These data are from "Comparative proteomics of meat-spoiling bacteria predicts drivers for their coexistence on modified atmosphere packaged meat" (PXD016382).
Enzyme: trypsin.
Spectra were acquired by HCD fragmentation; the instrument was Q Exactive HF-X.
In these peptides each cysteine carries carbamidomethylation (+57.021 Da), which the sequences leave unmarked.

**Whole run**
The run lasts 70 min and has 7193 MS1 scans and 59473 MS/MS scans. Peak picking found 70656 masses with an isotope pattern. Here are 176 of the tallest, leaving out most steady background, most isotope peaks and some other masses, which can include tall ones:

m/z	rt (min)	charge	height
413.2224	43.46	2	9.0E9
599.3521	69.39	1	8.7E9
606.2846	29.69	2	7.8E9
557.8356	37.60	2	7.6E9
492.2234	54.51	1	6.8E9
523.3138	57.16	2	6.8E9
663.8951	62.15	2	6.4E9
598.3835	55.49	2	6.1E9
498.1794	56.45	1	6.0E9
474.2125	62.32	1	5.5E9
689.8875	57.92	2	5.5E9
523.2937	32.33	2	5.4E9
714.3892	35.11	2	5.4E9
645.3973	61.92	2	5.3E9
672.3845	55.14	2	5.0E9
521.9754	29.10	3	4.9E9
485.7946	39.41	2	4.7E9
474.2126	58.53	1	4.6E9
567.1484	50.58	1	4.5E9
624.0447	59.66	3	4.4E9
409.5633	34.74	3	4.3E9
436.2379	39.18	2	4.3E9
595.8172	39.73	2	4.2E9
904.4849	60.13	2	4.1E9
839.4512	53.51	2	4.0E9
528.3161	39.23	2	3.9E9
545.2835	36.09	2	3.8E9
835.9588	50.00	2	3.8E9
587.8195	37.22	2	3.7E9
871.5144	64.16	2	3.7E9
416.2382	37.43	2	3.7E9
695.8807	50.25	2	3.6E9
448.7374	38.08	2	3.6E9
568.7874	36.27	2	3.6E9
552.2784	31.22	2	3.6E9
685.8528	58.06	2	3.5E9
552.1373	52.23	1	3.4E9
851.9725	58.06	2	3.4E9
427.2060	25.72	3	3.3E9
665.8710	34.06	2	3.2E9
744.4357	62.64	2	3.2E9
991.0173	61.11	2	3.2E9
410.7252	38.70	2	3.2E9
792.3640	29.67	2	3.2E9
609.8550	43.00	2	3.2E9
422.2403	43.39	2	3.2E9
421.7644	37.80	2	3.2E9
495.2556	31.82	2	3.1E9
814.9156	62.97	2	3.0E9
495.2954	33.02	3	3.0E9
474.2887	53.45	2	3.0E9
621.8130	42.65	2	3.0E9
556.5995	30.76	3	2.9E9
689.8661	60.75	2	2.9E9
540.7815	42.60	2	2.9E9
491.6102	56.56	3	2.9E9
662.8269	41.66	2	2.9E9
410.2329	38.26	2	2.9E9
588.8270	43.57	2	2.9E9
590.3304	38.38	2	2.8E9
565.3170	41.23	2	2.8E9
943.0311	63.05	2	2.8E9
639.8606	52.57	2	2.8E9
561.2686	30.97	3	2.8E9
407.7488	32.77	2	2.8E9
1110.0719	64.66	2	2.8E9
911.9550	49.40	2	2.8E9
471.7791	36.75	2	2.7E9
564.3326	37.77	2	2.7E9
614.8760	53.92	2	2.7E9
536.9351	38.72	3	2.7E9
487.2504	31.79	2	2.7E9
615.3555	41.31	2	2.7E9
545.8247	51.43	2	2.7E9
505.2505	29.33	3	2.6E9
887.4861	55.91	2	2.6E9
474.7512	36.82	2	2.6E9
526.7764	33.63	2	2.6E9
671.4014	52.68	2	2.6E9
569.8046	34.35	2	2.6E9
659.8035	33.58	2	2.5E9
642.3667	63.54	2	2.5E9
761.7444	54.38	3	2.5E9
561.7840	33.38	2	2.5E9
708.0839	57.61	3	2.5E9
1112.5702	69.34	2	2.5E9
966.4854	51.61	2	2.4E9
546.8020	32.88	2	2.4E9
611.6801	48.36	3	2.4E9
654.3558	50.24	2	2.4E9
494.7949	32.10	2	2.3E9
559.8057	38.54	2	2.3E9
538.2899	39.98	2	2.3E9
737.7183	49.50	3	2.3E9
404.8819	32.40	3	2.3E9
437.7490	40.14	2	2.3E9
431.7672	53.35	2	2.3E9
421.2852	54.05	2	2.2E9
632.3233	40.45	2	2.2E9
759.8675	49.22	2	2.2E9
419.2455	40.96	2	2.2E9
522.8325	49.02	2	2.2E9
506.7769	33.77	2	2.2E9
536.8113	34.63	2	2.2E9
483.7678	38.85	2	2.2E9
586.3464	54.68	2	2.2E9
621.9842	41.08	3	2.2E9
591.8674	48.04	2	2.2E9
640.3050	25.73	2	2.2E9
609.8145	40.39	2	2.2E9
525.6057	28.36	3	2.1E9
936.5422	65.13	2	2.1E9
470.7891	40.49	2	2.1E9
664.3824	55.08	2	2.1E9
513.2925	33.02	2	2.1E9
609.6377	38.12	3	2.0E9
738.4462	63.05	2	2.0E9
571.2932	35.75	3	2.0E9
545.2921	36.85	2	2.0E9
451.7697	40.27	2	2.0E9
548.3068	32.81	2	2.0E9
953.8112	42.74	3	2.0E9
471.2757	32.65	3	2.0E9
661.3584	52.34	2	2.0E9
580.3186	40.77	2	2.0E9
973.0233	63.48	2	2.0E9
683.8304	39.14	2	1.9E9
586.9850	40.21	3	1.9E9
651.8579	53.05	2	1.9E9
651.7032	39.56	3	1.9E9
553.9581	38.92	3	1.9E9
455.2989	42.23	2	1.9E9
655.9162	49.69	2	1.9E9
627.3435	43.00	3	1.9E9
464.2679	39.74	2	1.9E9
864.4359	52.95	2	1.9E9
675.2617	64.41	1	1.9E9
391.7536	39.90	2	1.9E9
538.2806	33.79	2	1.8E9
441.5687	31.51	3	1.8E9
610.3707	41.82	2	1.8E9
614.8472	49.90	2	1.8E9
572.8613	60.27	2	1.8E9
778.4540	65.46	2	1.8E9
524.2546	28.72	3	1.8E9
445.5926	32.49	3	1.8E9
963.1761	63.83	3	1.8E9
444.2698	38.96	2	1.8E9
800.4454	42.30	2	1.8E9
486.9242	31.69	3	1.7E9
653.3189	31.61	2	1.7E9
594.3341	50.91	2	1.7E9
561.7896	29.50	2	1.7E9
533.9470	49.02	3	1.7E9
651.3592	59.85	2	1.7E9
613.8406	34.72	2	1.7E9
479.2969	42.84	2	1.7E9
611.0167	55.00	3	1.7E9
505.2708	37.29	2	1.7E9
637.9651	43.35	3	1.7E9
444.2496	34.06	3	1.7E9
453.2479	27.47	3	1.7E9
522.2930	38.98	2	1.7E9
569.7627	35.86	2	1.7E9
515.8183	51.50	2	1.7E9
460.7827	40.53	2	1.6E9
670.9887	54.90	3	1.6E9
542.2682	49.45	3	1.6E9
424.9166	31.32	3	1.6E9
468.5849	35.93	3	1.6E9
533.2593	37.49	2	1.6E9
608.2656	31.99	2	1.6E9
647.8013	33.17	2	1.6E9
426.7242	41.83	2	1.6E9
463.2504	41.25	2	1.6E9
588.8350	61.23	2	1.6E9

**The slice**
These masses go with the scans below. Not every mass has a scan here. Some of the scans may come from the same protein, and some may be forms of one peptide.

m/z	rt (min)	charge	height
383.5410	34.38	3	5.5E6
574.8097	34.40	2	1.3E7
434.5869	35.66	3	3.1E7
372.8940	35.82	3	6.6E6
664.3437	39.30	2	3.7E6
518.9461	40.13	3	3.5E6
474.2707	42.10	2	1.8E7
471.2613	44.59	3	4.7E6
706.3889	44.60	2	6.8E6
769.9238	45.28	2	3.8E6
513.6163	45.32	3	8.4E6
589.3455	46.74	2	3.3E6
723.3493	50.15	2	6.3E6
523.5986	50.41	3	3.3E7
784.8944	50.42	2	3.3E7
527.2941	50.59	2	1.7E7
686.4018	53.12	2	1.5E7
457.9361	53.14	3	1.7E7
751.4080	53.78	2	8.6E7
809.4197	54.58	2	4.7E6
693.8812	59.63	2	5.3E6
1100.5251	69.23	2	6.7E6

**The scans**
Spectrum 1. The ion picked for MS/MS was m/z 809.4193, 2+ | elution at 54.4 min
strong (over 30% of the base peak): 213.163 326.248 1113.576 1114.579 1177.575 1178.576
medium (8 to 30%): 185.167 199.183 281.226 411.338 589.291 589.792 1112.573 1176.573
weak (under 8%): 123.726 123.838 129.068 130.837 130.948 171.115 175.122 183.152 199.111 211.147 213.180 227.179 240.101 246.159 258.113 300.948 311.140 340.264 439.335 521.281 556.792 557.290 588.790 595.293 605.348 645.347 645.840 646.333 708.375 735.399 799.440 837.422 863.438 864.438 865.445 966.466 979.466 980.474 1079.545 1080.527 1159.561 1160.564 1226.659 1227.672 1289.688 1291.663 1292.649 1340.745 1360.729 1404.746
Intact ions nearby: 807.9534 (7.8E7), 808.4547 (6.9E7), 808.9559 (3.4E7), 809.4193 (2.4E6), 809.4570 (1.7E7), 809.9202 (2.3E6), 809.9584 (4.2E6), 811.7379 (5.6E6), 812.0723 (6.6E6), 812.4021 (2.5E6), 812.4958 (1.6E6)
Annotation:
175.12: y1+
595.29: y4+
708.38: y5+
837.42: y6+
966.47: y7+
1079.55: y8+
1289.69: y10+
645.35: y10++
1360.73: y11+
258.11: b2+
240.10: b2-H2O+
311.14: b3-H2O+
521.28: b5-H2O+
Likeliest peptide: EQAPILEEIYQER
Probability correct: 85%
Likely interfering peptide: VLLIPTDEEVM[+15.9949]IAR [z=2] - b2+ 213.16, y2+ 246.16, b3+ 326.25, b4+ 439.34, y5+ 605.35, y7+ 863.44, y10+ 1176.57

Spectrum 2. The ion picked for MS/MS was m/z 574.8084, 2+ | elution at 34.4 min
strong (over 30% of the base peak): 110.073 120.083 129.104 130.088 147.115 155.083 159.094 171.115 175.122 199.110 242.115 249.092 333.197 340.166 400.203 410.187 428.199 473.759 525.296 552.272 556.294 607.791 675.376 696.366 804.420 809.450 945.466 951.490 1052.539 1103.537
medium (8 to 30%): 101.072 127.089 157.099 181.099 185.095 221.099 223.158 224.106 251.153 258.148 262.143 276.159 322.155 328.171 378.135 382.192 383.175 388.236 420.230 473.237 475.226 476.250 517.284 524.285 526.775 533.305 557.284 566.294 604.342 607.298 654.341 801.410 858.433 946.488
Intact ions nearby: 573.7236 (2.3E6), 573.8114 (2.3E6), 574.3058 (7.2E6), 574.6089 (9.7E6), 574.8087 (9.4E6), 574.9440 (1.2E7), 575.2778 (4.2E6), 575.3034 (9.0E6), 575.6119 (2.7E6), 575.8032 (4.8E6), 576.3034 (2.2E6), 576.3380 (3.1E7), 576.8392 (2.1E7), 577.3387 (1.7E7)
Annotation:
147.12: y1+
262.14: y2+
696.37: y6+
809.45: y7+
473.76: y8++
340.17: b3+
524.29: b5+
129.10: y1-H2O+
130.09: y1-NH3+
185.10: b2-H2O+
322.16: b3-H2O+
566.29: p-NH3++
110.07: Imm-H
Likeliest peptide: TTHIASYLDK
Probability correct: 99%
Likely interfering peptide: M[+15.9949]TELQGTSGFEHNVR [z=3] - y1+ 175.12, b2+ 249.09, b3+ 378.14, y3+ 388.24, y4+ 525.30, y5+ 654.34, y6+ 801.41, y7+ 858.43, y8+ 945.47, y10+ 1103.54

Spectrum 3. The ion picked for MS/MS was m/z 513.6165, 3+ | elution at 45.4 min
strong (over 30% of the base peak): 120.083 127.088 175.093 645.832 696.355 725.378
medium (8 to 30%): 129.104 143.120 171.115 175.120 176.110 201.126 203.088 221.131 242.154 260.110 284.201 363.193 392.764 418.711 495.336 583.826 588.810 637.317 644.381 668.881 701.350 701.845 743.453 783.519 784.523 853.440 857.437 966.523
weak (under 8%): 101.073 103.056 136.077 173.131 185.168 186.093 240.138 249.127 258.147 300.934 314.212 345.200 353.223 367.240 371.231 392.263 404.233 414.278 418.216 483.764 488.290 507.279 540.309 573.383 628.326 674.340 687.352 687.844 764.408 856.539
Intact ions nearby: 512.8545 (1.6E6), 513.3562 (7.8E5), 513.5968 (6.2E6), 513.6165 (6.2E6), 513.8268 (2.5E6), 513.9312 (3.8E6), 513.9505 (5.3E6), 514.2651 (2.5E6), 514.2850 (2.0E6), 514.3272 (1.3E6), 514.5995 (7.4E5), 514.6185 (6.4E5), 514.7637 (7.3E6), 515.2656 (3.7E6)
Annotation:
175.12: y1+
404.23: y4+
628.33: y6+
725.38: y7+
363.19: y7++
853.44: y8+
966.52: y9+
483.76: y9++
540.31: y10++
583.83: y11++
668.88: y13++
203.09: b2+
260.11: b3+
418.22: y8-H2O++
418.71: y8-NH3++
175.09: a2+
240.14: GLS-H2O internal
258.15: GLS internal
314.21: LSL internal
371.23: GLSL internal
101.07: Imm-Q
Likeliest peptide: AMGLSLLQPSHASAR
Probability correct: 99%
Likely interfering peptide: VAIVGVGNLGK [z=2] - b2+ 171.12, b3+ 284.20, y5+ 488.29, y7+ 644.38, y8+ 743.45, y9+ 856.54

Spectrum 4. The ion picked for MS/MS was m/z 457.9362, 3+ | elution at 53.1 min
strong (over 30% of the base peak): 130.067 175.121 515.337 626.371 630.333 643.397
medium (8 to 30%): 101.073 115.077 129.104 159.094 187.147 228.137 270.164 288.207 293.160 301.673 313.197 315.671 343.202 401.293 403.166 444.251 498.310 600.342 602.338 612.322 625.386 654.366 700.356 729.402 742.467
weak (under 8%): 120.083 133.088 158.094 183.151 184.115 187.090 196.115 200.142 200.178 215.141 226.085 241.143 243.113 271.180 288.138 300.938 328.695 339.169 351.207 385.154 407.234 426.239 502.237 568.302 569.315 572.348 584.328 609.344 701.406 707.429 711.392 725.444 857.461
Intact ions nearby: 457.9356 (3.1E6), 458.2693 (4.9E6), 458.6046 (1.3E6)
Annotation:
175.12: y1+
288.21: y2+
401.29: y3+
515.34: y4+
643.40: y5+
742.47: y6+
343.20: b3+
444.25: b4+
630.33: b5+
315.67: b5++
729.40: b6+
857.46: b7+
158.09: y1-NH3+
271.18: y2-NH3+
498.31: y4-NH3+
626.37: y5-NH3+
725.44: y6-NH3+
426.24: b4-H2O+
612.32: b5-H2O+
711.39: b6-H2O+
200.18: a2+
602.34: a5+
701.41: a6+
200.14: VQ-CO internal
228.14: VQ internal
243.11: QN internal
288.14: TW internal
385.15: DTW-H2O internal
403.17: DTW internal
502.24: VDTW internal
101.07: Imm-Q
159.09: Imm-W
Likeliest peptide: KVDTWVQNLLR
Probability correct: 99%

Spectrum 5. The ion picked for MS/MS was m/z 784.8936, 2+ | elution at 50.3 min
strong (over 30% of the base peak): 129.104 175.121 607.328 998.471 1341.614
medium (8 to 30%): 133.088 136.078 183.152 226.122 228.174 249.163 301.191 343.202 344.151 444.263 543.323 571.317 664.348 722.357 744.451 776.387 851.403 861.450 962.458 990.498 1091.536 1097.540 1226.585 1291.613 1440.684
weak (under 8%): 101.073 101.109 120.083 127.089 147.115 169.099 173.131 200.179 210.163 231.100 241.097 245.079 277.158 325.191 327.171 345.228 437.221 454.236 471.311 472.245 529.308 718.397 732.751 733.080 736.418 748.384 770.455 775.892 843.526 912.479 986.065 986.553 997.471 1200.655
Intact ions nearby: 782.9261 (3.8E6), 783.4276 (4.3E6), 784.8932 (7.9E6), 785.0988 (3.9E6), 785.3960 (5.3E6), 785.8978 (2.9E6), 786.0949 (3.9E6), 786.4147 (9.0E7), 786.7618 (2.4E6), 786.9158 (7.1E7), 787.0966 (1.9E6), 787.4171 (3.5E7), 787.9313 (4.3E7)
Annotation:
175.12: y1+
437.22: y3+
607.33: y5+
722.36: y6+
851.40: y7+
998.47: y8+
1097.54: y9+
1226.59: y10+
1341.61: y11+
1440.68: y12+
228.17: b2+
343.20: b3+
472.25: b4+
571.32: b5+
962.46: b8+
210.16: b2-H2O+
325.19: b3-H2O+
454.24: b4-H2O+
101.11: a1+
200.18: a2+
543.32: a5+
775.89: p-H2O++
776.39: p-NH3++
245.08: DE internal
344.15: VDE internal
120.08: Imm-F
Likeliest peptide: KVDEVFEDGLFDR
Probability correct: 99%

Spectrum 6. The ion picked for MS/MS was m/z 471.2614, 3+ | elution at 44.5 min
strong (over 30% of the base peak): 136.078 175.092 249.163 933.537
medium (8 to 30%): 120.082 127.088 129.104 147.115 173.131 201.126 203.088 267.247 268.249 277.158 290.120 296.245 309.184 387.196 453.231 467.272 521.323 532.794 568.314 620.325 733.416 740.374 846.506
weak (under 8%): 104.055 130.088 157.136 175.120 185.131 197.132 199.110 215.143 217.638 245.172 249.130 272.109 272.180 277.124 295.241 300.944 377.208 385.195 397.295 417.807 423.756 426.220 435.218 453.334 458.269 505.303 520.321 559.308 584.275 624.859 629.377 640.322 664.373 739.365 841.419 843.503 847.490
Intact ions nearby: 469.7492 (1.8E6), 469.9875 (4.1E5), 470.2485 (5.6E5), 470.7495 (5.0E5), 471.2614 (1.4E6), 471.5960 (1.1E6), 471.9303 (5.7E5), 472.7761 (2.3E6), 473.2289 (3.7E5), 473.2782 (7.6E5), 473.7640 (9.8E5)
Annotation:
147.12: y1+
377.21: y3+
505.30: y4+
733.42: y6+
846.51: y7+
423.76: y7++
933.54: y8+
467.27: y8++
532.79: y9++
568.31: y10++
624.86: y11++
277.16: b2+
129.10: y1-H2O+
130.09: y1-NH3+
458.27: y8-H2O++
559.31: y10-H2O++
249.16: a2+
157.14: IA-CO internal
173.13: SI-CO internal
175.09: AM-CO internal
185.13: IA internal
201.13: SI internal
203.09: AM internal
272.11: AMS-H2O internal
290.12: AMS internal
104.06: Imm-M
136.08: Imm-Y
Likeliest peptide: YIAMSILDKTEK
Probability correct: 99%

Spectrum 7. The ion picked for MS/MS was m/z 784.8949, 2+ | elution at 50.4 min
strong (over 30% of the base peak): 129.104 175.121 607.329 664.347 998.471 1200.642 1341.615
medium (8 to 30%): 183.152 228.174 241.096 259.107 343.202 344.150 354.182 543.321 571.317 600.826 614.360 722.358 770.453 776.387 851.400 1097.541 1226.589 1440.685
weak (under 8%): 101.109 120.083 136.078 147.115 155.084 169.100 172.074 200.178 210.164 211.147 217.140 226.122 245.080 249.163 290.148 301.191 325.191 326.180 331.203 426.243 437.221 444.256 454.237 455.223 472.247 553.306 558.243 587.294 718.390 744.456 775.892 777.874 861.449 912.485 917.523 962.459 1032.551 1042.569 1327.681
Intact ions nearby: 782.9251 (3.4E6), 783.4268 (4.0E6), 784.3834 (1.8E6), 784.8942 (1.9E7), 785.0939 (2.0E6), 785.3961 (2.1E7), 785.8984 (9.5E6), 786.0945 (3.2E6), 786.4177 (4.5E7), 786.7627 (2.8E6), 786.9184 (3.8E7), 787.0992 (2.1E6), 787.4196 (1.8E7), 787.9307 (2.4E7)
Same precursor as scan 5 and at about the same time. Shared peaks include scan 5's y5+, y6+, y7+, y8+, y9+, y10+, y11+ and y12+.
Annotation:
175.12: y1+
290.15: y2+
437.22: y3+
607.33: y5+
722.36: y6+
851.40: y7+
998.47: y8+
1097.54: y9+
1226.59: y10+
1341.62: y11+
1440.69: y12+
228.17: b2+
343.20: b3+
472.25: b4+
571.32: b5+
718.39: b6+
962.46: b8+
210.16: b2-H2O+
211.15: b2-NH3+
325.19: b3-H2O+
454.24: b4-H2O+
455.22: b4-NH3+
553.31: b5-H2O+
101.11: a1+
200.18: a2+
543.32: a5+
775.89: p-H2O++
776.39: p-NH3++
245.08: DE internal
344.15: VDE internal
120.08: Imm-F
Likeliest peptide: KVDEVFEDGLFDR
Probability correct: 99%

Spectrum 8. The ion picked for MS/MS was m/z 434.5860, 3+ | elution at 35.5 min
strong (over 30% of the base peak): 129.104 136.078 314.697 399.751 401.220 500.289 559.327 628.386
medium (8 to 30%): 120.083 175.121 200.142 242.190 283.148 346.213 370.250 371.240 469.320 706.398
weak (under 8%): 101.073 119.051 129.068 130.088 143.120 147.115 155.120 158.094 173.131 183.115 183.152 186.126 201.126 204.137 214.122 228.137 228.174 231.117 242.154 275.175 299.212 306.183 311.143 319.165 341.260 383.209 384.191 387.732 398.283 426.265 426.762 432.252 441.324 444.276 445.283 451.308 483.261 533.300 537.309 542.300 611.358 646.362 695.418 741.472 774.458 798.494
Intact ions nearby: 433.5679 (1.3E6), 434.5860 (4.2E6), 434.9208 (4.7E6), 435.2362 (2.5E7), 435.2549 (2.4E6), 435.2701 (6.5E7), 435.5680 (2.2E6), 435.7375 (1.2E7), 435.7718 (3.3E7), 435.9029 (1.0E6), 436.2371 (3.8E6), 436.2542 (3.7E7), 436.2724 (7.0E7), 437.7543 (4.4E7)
Annotation:
175.12: y1+
646.36: y5+
774.46: y6+
387.73: y6++
444.28: y7++
537.31: y9++
228.14: b2+
158.09: y1-NH3+
200.14: a2+
Likeliest peptide: NIADIKDDIKR picked at isotope +1
Probability correct: 65%

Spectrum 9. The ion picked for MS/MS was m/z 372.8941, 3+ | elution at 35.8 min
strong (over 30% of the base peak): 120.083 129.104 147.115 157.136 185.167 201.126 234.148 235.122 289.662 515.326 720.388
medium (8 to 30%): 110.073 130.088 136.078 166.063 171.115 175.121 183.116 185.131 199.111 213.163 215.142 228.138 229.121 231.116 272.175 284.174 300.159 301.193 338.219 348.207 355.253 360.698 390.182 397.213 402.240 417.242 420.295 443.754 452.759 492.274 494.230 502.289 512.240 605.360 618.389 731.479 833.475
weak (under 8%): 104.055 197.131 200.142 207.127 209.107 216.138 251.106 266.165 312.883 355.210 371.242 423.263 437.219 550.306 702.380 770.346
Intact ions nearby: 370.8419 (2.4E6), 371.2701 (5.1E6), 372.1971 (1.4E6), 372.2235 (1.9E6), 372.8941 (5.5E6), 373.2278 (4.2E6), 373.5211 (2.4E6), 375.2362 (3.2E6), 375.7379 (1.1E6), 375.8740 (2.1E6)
Annotation:
147.12: y1+
284.17: y2+
355.21: y3+
492.27: y4+
605.36: y5+
720.39: y6+
360.70: y6++
833.48: y7+
417.24: y7++
452.76: y8++
213.16: b2+
129.10: y1-H2O+
130.09: y1-NH3+
266.17: y2-H2O+
702.38: y6-H2O+
443.75: y8-H2O++
185.17: a2+
300.16: ALD internal
437.22: DLHA internal
110.07: Imm-H
Likeliest peptide: VIALDLHAHK
Probability correct: 99%

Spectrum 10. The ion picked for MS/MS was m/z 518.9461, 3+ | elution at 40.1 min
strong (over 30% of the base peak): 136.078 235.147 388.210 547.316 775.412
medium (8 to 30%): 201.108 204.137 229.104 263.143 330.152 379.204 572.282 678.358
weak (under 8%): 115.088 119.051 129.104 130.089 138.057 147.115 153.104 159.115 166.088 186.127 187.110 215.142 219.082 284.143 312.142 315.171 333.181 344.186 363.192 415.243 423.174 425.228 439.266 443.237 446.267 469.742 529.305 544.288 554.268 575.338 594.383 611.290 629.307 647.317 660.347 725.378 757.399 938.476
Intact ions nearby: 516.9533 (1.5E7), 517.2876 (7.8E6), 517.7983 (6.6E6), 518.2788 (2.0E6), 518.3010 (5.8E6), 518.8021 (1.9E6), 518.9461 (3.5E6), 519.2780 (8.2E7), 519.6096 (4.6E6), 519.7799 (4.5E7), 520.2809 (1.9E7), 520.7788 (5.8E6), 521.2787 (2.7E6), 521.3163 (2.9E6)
Against scan 3, the neutral mass is about 15.99 Da heavier. Recurring here: scan 3's y7+ and y7++. Moved by the same mass: scan 3's b2+ to 219.08.
Annotation:
725.38: y7+
363.19: y7++
219.08: b2+
611.29: y6-NH3+
660.35: y13-NH3++
Likeliest peptide: AM[+15.9949]GLSLLQPSHASAR
Probability correct: 60%

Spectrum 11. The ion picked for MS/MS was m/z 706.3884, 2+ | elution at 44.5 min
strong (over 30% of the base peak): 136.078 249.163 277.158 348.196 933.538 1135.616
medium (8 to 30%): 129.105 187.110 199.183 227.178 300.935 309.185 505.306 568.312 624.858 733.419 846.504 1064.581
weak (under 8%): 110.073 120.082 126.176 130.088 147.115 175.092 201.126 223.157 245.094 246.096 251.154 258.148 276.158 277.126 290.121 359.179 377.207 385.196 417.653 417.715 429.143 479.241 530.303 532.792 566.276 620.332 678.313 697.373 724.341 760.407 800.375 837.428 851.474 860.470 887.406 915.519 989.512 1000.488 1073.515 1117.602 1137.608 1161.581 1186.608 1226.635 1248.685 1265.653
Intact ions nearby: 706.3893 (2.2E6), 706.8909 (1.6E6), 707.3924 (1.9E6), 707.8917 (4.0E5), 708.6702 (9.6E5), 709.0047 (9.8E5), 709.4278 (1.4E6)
The same neutral mass as scan 6, in a different charge state and at about the same time. Recurring here: scan 6's y3+, y4+, y6+, y7+, y8+, y9++, y10++ and y11++.
Annotation:
147.12: y1+
276.16: y2+
377.21: y3+
505.31: y4+
620.33: y5+
733.42: y6+
846.50: y7+
933.54: y8+
1064.58: y9+
532.79: y9++
1135.62: y10+
568.31: y10++
624.86: y11++
277.16: b2+
348.20: b3+
479.24: b4+
566.28: b5+
1265.65: b11+
129.11: y1-H2O+
130.09: y1-NH3+
258.15: y2-H2O+
915.52: y8-H2O+
1117.60: y10-H2O+
249.16: a2+
199.18: IL-CO internal
201.13: SI internal
227.18: IL internal
290.12: AMS internal
136.08: Imm-Y
Likeliest peptide: YIAMSILDKTEK
Probability correct: 99%

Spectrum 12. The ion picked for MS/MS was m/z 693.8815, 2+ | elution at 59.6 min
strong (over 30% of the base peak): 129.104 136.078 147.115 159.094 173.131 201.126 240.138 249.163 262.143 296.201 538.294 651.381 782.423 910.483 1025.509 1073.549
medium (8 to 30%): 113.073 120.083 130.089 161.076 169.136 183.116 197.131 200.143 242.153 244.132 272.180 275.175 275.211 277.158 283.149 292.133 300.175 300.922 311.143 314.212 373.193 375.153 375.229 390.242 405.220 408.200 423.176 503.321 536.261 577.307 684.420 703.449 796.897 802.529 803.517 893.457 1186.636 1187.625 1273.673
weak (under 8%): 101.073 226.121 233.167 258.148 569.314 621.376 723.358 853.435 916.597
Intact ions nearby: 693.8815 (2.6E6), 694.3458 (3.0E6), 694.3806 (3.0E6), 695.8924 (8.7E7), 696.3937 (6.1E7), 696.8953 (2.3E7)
Annotation:
147.12: y1+
262.14: y2+
375.23: y3+
538.29: y4+
651.38: y5+
782.42: y6+
910.48: y7+
1073.55: y8+
1186.64: y9+
1273.67: y10+
201.13: b2+
314.21: b3+
129.10: y1-H2O+
130.09: y1-NH3+
244.13: y2-H2O+
893.46: y7-NH3+
183.12: b2-H2O+
296.20: b3-H2O+
173.13: a2+
249.16: IY-CO internal
277.16: IY internal
292.13: YQ internal
373.19: QMI internal
390.24: IYL internal
405.22: IYQ internal
408.20: MIY internal
423.18: YQM internal
536.26: IYQM internal
101.07: Imm-Q
136.08: Imm-Y
Likeliest peptide: LSIYQMIYLDK
Probability correct: 99%
Likely interfering peptide: GMWLFYEKPETEFFGAK [z=3] - y3+ 275.18, b3+ 375.15, y5+ 569.31, y9+ 1025.51

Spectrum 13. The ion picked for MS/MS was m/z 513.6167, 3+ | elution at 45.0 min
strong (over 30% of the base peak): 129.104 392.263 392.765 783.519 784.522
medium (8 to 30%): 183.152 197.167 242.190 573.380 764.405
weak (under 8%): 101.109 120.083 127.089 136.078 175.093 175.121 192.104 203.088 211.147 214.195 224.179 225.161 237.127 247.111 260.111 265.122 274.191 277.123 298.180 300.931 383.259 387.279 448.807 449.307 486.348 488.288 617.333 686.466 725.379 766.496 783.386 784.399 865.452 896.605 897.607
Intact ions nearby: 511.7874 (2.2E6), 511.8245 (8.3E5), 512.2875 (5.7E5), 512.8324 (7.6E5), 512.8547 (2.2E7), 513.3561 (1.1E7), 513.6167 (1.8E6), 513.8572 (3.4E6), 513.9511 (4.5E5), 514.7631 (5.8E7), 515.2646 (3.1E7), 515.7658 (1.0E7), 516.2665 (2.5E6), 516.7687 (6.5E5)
Annotation:
175.12: y1+
725.38: y7+
203.09: b2+
260.11: b3+
175.09: a2+
Likeliest peptide: AMGLSLLQPSHASAR
Probability correct: 45%

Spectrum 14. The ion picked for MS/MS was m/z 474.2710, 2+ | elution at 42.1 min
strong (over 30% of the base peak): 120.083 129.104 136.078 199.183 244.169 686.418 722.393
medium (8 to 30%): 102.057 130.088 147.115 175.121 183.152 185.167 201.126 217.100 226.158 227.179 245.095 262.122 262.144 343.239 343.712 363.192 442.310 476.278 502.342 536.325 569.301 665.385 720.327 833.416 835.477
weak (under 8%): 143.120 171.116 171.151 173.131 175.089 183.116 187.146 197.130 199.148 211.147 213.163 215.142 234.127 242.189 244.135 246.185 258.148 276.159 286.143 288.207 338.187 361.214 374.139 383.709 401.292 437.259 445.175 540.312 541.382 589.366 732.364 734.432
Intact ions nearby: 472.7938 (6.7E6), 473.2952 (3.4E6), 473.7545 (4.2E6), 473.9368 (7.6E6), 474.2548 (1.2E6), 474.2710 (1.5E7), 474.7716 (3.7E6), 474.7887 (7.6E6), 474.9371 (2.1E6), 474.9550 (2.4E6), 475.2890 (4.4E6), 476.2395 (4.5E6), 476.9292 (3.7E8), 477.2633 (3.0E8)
Annotation:
147.12: y1+
276.16: y2+
363.19: y3+
476.28: y4+
589.37: y5+
686.42: y6+
343.71: y6++
262.12: b2+
129.10: y1-H2O+
130.09: y1-NH3+
258.15: y2-H2O+
245.10: b2-NH3+
234.13: a2+
540.31: PLLSE internal
102.06: Imm-E
120.08: Imm-F
Likeliest peptide: FNPLLSEK
Probability correct: 99%
Likely interfering peptide: LLGEVVYR [z=2] - y1+ 175.12, b2+ 227.18, y2+ 338.19, y3+ 437.26, y4+ 536.33, y6+ 722.39, y7+ 835.48

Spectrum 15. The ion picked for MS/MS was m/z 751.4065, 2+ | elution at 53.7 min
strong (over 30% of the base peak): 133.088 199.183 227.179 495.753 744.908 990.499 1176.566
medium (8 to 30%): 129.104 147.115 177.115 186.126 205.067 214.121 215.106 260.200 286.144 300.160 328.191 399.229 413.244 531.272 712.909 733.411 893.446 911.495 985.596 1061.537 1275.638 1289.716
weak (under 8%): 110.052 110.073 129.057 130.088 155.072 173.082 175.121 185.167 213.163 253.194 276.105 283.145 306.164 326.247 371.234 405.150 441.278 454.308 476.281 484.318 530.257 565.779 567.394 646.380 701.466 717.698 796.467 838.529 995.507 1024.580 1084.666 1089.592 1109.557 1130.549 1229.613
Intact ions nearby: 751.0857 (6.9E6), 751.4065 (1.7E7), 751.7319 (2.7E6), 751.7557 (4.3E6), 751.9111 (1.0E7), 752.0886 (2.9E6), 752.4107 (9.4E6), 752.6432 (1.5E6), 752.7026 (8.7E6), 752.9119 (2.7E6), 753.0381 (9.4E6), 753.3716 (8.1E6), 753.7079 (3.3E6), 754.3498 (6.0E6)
Annotation:
175.12: y1+
306.16: y2+
646.38: y6+
733.41: y7+
893.45: y8+
990.50: y9+
495.75: y9++
1061.54: y10+
531.27: y10++
1176.57: y11+
1275.64: y12+
227.18: b2+
326.25: b3+
441.28: b4+
199.18: a2+
185.17: LV-CO internal
213.16: LV internal
215.11: VD internal
286.14: VDA internal
328.19: LVD internal
399.23: LVDA internal
Likeliest peptide: ILVDAPCSGLGLMR
Probability correct: 99%

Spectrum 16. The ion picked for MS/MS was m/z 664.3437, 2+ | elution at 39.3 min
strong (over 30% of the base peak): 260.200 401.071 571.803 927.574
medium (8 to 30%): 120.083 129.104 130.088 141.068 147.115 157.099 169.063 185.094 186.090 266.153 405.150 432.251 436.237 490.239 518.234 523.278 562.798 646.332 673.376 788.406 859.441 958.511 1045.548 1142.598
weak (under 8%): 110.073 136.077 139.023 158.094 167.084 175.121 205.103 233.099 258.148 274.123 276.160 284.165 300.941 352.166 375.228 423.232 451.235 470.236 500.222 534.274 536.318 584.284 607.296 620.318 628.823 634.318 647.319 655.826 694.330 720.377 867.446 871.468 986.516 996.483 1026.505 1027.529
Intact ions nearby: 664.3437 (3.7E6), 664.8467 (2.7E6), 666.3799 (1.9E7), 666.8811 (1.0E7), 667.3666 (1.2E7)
Annotation:
147.12: y1+
276.16: y2+
423.23: y3+
536.32: y4+
673.38: y5+
788.41: y6+
859.44: y7+
958.51: y8+
1045.55: y9+
523.28: y9++
1142.60: y10+
571.80: y10++
628.82: y11++
186.09: b2+
129.10: y1-H2O+
130.09: y1-NH3+
258.15: y2-H2O+
1027.53: y9-H2O+
562.80: y10-H2O++
620.32: y11-NH3++
169.06: b2-NH3+
352.17: b4-H2O+
451.24: b5-H2O+
158.09: a2+
655.83: p-NH3++
157.10: PS-CO internal
167.08: PS-H2O internal
185.09: PS internal
266.15: PSV-H2O internal
284.17: PSV internal
607.30: PSVADH internal
110.07: Imm-H
120.08: Imm-F
Likeliest peptide: ANPSVADHLFEK
Probability correct: 99%

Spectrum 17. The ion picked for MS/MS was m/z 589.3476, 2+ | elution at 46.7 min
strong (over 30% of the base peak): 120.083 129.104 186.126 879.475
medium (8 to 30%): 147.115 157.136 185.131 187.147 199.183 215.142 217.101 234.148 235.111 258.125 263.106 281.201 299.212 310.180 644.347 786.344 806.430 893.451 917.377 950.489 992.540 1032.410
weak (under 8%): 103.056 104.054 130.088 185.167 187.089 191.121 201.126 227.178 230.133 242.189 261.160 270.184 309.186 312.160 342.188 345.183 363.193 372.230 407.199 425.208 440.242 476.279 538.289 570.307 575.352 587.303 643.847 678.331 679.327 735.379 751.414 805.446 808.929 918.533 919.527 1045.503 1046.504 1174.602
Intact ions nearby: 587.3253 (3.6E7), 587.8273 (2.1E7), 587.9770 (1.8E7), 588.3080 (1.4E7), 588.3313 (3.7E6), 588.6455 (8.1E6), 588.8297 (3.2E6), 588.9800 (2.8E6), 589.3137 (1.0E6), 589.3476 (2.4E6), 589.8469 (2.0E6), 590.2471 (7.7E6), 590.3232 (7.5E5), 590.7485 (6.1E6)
Annotation:
147.12: y1+
310.18: y2+
425.21: y3+
538.29: y4+
879.48: y7+
440.24: y7++
186.13: b2+
299.21: b3+
129.10: y1-H2O+
130.09: y1-NH3+
407.20: y3-H2O+
281.20: b3-H2O+
342.19: IPM internal
570.31: PMILD internal
104.05: Imm-M
Likeliest peptide: GKIPMILDYK
Probability correct: 90%

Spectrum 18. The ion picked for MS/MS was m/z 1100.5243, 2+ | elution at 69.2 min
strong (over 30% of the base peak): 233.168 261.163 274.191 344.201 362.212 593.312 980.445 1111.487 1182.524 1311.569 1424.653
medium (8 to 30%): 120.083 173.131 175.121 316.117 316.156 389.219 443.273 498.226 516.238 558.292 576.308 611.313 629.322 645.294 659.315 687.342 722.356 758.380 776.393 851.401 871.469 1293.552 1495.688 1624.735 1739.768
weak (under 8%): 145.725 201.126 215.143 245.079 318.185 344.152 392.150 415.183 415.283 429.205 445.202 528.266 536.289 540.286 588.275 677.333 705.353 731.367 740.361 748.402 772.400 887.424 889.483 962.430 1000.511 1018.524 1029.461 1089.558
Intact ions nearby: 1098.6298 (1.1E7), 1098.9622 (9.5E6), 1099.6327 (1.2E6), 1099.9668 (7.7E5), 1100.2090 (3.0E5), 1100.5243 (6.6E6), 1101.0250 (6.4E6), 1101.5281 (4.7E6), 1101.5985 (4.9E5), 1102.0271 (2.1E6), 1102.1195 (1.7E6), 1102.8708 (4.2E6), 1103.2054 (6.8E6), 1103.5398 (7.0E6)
Annotation:
175.12: y1+
274.19: y2+
389.22: y3+
536.29: y4+
593.31: y5+
722.36: y6+
851.40: y7+
980.45: y8+
1111.49: y9+
1182.52: y10+
1311.57: y11+
1424.65: y12+
1495.69: y13+
1624.74: y14+
1739.77: y15+
261.16: b2+
362.21: b3+
576.31: b5+
705.35: b6+
776.39: b7+
889.48: b8+
1018.52: b9+
1089.56: b10+
962.43: y8-H2O+
1293.55: y11-H2O+
344.20: b3-H2O+
443.27: b4-H2O+
687.34: b6-H2O+
758.38: b7-H2O+
871.47: b8-H2O+
1000.51: b9-H2O+
233.17: a2+
748.40: a7+
173.13: TV-CO internal
201.13: TV internal
215.14: LT internal
245.08: DE internal
316.12: DEA internal
316.16: TVD internal
344.15: VDE internal
429.21: DEAI internal
445.20: TVDE internal
120.08: Imm-F
Likeliest peptide: FLTVDEAIEAMEEEGFDVR
Probability correct: 99%

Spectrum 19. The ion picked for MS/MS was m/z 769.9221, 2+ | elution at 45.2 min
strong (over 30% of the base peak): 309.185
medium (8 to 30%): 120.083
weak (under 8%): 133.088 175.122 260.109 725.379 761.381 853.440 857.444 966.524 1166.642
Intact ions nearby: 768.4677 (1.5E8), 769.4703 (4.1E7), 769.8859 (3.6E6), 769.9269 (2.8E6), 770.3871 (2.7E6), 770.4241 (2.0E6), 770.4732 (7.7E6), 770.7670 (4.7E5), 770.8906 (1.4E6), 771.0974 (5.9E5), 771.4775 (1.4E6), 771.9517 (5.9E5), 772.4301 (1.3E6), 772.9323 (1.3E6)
Same neutral mass as scan 3, at another charge and at about the same time. The peaks in common include scan 3's b3+, y1+, y7+, y8+ and y9+.
Annotation:
175.12: y1+
725.38: y7+
853.44: y8+
966.52: y9+
1166.64: y11+
260.11: b3+
Likeliest peptide: AMGLSLLQPSHASAR
Probability correct: 90%

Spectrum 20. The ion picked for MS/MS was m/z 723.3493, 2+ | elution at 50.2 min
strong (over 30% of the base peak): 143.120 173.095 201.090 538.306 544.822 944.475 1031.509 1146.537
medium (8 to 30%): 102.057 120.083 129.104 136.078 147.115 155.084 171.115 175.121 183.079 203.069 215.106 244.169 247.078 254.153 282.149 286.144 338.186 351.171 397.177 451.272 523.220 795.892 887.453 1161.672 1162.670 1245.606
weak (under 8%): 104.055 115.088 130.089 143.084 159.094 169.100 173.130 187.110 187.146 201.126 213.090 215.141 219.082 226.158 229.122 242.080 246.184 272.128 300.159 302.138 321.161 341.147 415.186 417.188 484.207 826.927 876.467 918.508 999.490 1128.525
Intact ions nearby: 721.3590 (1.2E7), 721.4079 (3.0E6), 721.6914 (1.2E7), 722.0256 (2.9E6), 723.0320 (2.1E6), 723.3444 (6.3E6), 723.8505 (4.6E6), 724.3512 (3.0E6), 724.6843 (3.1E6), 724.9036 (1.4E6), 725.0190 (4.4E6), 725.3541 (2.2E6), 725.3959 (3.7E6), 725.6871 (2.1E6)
Annotation:
175.12: y1+
338.19: y2+
451.27: y3+
538.31: y4+
887.45: y6+
944.48: y7+
1031.51: y8+
1146.54: y9+
1245.61: y10+
201.09: b2+
300.16: b3+
415.19: b4+
321.16: y2-NH3+
1128.53: y9-H2O+
183.08: b2-H2O+
282.15: b3-H2O+
397.18: b4-H2O+
484.21: b5-H2O+
102.06: a1+
173.10: a2+
143.12: AV-CO internal
171.12: AV internal
173.13: SL-CO internal
187.11: VD-CO internal
201.13: SL internal
203.07: DS internal
215.11: VD internal
286.14: AVD internal
302.14: VDS internal
136.08: Imm-Y
159.09: Imm-W
Likeliest peptide: EAVDSGYWSLYR
Probability correct: 99%

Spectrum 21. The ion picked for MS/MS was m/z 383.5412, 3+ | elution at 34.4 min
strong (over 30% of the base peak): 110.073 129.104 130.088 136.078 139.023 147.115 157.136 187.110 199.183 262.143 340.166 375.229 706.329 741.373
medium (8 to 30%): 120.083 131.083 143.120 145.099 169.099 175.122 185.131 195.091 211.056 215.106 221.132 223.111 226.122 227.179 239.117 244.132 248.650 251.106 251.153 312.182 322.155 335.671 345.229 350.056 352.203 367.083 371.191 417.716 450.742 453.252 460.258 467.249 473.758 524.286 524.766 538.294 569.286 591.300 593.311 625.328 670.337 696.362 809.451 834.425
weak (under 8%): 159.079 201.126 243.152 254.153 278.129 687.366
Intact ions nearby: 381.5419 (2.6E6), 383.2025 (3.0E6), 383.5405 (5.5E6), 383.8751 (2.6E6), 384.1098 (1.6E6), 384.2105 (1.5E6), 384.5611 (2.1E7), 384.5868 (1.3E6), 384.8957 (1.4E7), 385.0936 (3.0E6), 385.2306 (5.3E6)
Same neutral mass as scan 2, in a different charge state and at about the same time. Recurring here: scan 2's b3+, b5+, y1+, y2+, y6+, y7+ and y8++.
Annotation:
147.12: y1+
262.14: y2+
375.23: y3+
538.29: y4+
625.33: y5+
696.36: y6+
809.45: y7+
473.76: y8++
340.17: b3+
453.25: b4+
524.29: b5+
129.10: y1-H2O+
130.09: y1-NH3+
244.13: y2-H2O+
322.16: b3-H2O+
593.31: b6-H2O+
352.20: THI internal
110.07: Imm-H
136.08: Imm-Y
Likeliest peptide: TTHIASYLDK
Probability correct: 99%

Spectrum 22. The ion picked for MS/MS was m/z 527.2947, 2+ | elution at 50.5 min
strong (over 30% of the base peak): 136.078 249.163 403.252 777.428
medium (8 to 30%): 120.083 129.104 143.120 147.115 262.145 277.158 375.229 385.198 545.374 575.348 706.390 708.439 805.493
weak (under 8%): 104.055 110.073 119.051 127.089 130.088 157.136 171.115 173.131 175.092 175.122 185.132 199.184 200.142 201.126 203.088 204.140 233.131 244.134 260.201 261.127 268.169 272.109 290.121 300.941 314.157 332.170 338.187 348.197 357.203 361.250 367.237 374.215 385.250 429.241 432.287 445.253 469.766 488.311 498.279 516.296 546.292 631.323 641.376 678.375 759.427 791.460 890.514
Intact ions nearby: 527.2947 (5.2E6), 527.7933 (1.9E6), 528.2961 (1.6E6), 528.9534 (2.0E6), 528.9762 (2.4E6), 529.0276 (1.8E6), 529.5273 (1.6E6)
Relative to scan 11, the neutral mass is about 358.19 Da lighter. The peaks in common include scan 11's b2+, b3+ and y1+. Shifted by that mass: that scan's y5+ to 262.15 (y2+ here), y6+ to 375.23 (y3+ here), y7+ to 488.31 (y4+ here), y8+ to 575.35 (y5+ here), y9+ to 706.39 (y6+ here).
Annotation:
147.12: y1+
262.15: y2+
375.23: y3+
488.31: y4+
575.35: y5+
706.39: y6+
777.43: y7+
890.51: y8+
277.16: b2+
348.20: b3+
129.10: y1-H2O+
130.09: y1-NH3+
244.13: y2-H2O+
249.16: a2+
157.14: IA-CO internal
173.13: SI-CO internal
175.09: AM-CO internal
185.13: IA internal
201.13: SI internal
203.09: AM internal
272.11: AMS-H2O internal
290.12: AMS internal
314.16: MSI-H2O internal
332.17: MSI internal
429.24: SILD internal
445.25: MSIL internal
104.06: Imm-M
136.08: Imm-Y
Likeliest peptide: YIAMSILDK
Probability correct: 99%

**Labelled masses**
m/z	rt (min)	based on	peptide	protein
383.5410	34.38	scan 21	TTHIASYLDK	rsmB
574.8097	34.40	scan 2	TTHIASYLDK	rsmB
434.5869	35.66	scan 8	NIADIKDDIKR picked at isotope +1 (uncertain)	rsmB, if the peptide is right
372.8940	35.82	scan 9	VIALDLHAHK	rsmB
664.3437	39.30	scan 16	ANPSVADHLFEK	nifJ
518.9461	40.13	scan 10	AM[+15.9949]GLSLLQPSHASAR (uncertain)	rsmB, if the peptide is right
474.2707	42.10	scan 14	FNPLLSEK	nifJ
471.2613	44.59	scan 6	YIAMSILDKTEK	rsmB
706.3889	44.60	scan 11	YIAMSILDKTEK	rsmB
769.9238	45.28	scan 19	AMGLSLLQPSHASAR	rsmB
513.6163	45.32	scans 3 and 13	AMGLSLLQPSHASAR	rsmB
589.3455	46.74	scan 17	GKIPMILDYK	nifJ
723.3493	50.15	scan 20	EAVDSGYWSLYR	nifJ
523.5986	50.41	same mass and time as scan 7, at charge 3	KVDEVFEDGLFDR	rsmB
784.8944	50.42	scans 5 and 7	KVDEVFEDGLFDR	rsmB
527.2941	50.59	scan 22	YIAMSILDK	rsmB
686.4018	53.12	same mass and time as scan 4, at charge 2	KVDTWVQNLLR	rsmB
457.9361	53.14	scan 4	KVDTWVQNLLR	rsmB
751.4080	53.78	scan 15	ILVDAPCSGLGLMR	rsmB
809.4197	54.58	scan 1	EQAPILEEIYQER	nifJ
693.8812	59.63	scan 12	LSIYQMIYLDK	rsmB
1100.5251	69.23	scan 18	FLTVDEAIEAMEEEGFDVR	rsmB

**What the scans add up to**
- Scans 1, 14, 16, 17 and 20: 5 peptides of Pyruvate:ferredoxin (Flavodoxin) oxidoreductase (nifJ, A0AAW8R9F2). These scans cover residues 942-954, 1094-1123 and 1146-1157 of its 1186 residues.
- Scans 2, 3, 4, 5, 6, 7, 9, 11, 12, 15, 18, 19, 21 and 22: 10 peptides of 16S rRNA (cytosine(967)-C(5))-methyltransferase (rsmB, A0AAW8R7F2). These scans cover residues 18-29, 82-103, 179-193, 198-216, 276-285, 291-300 and 326-352 of its 459 residues. Scans 8, 10 and 13 may belong here too.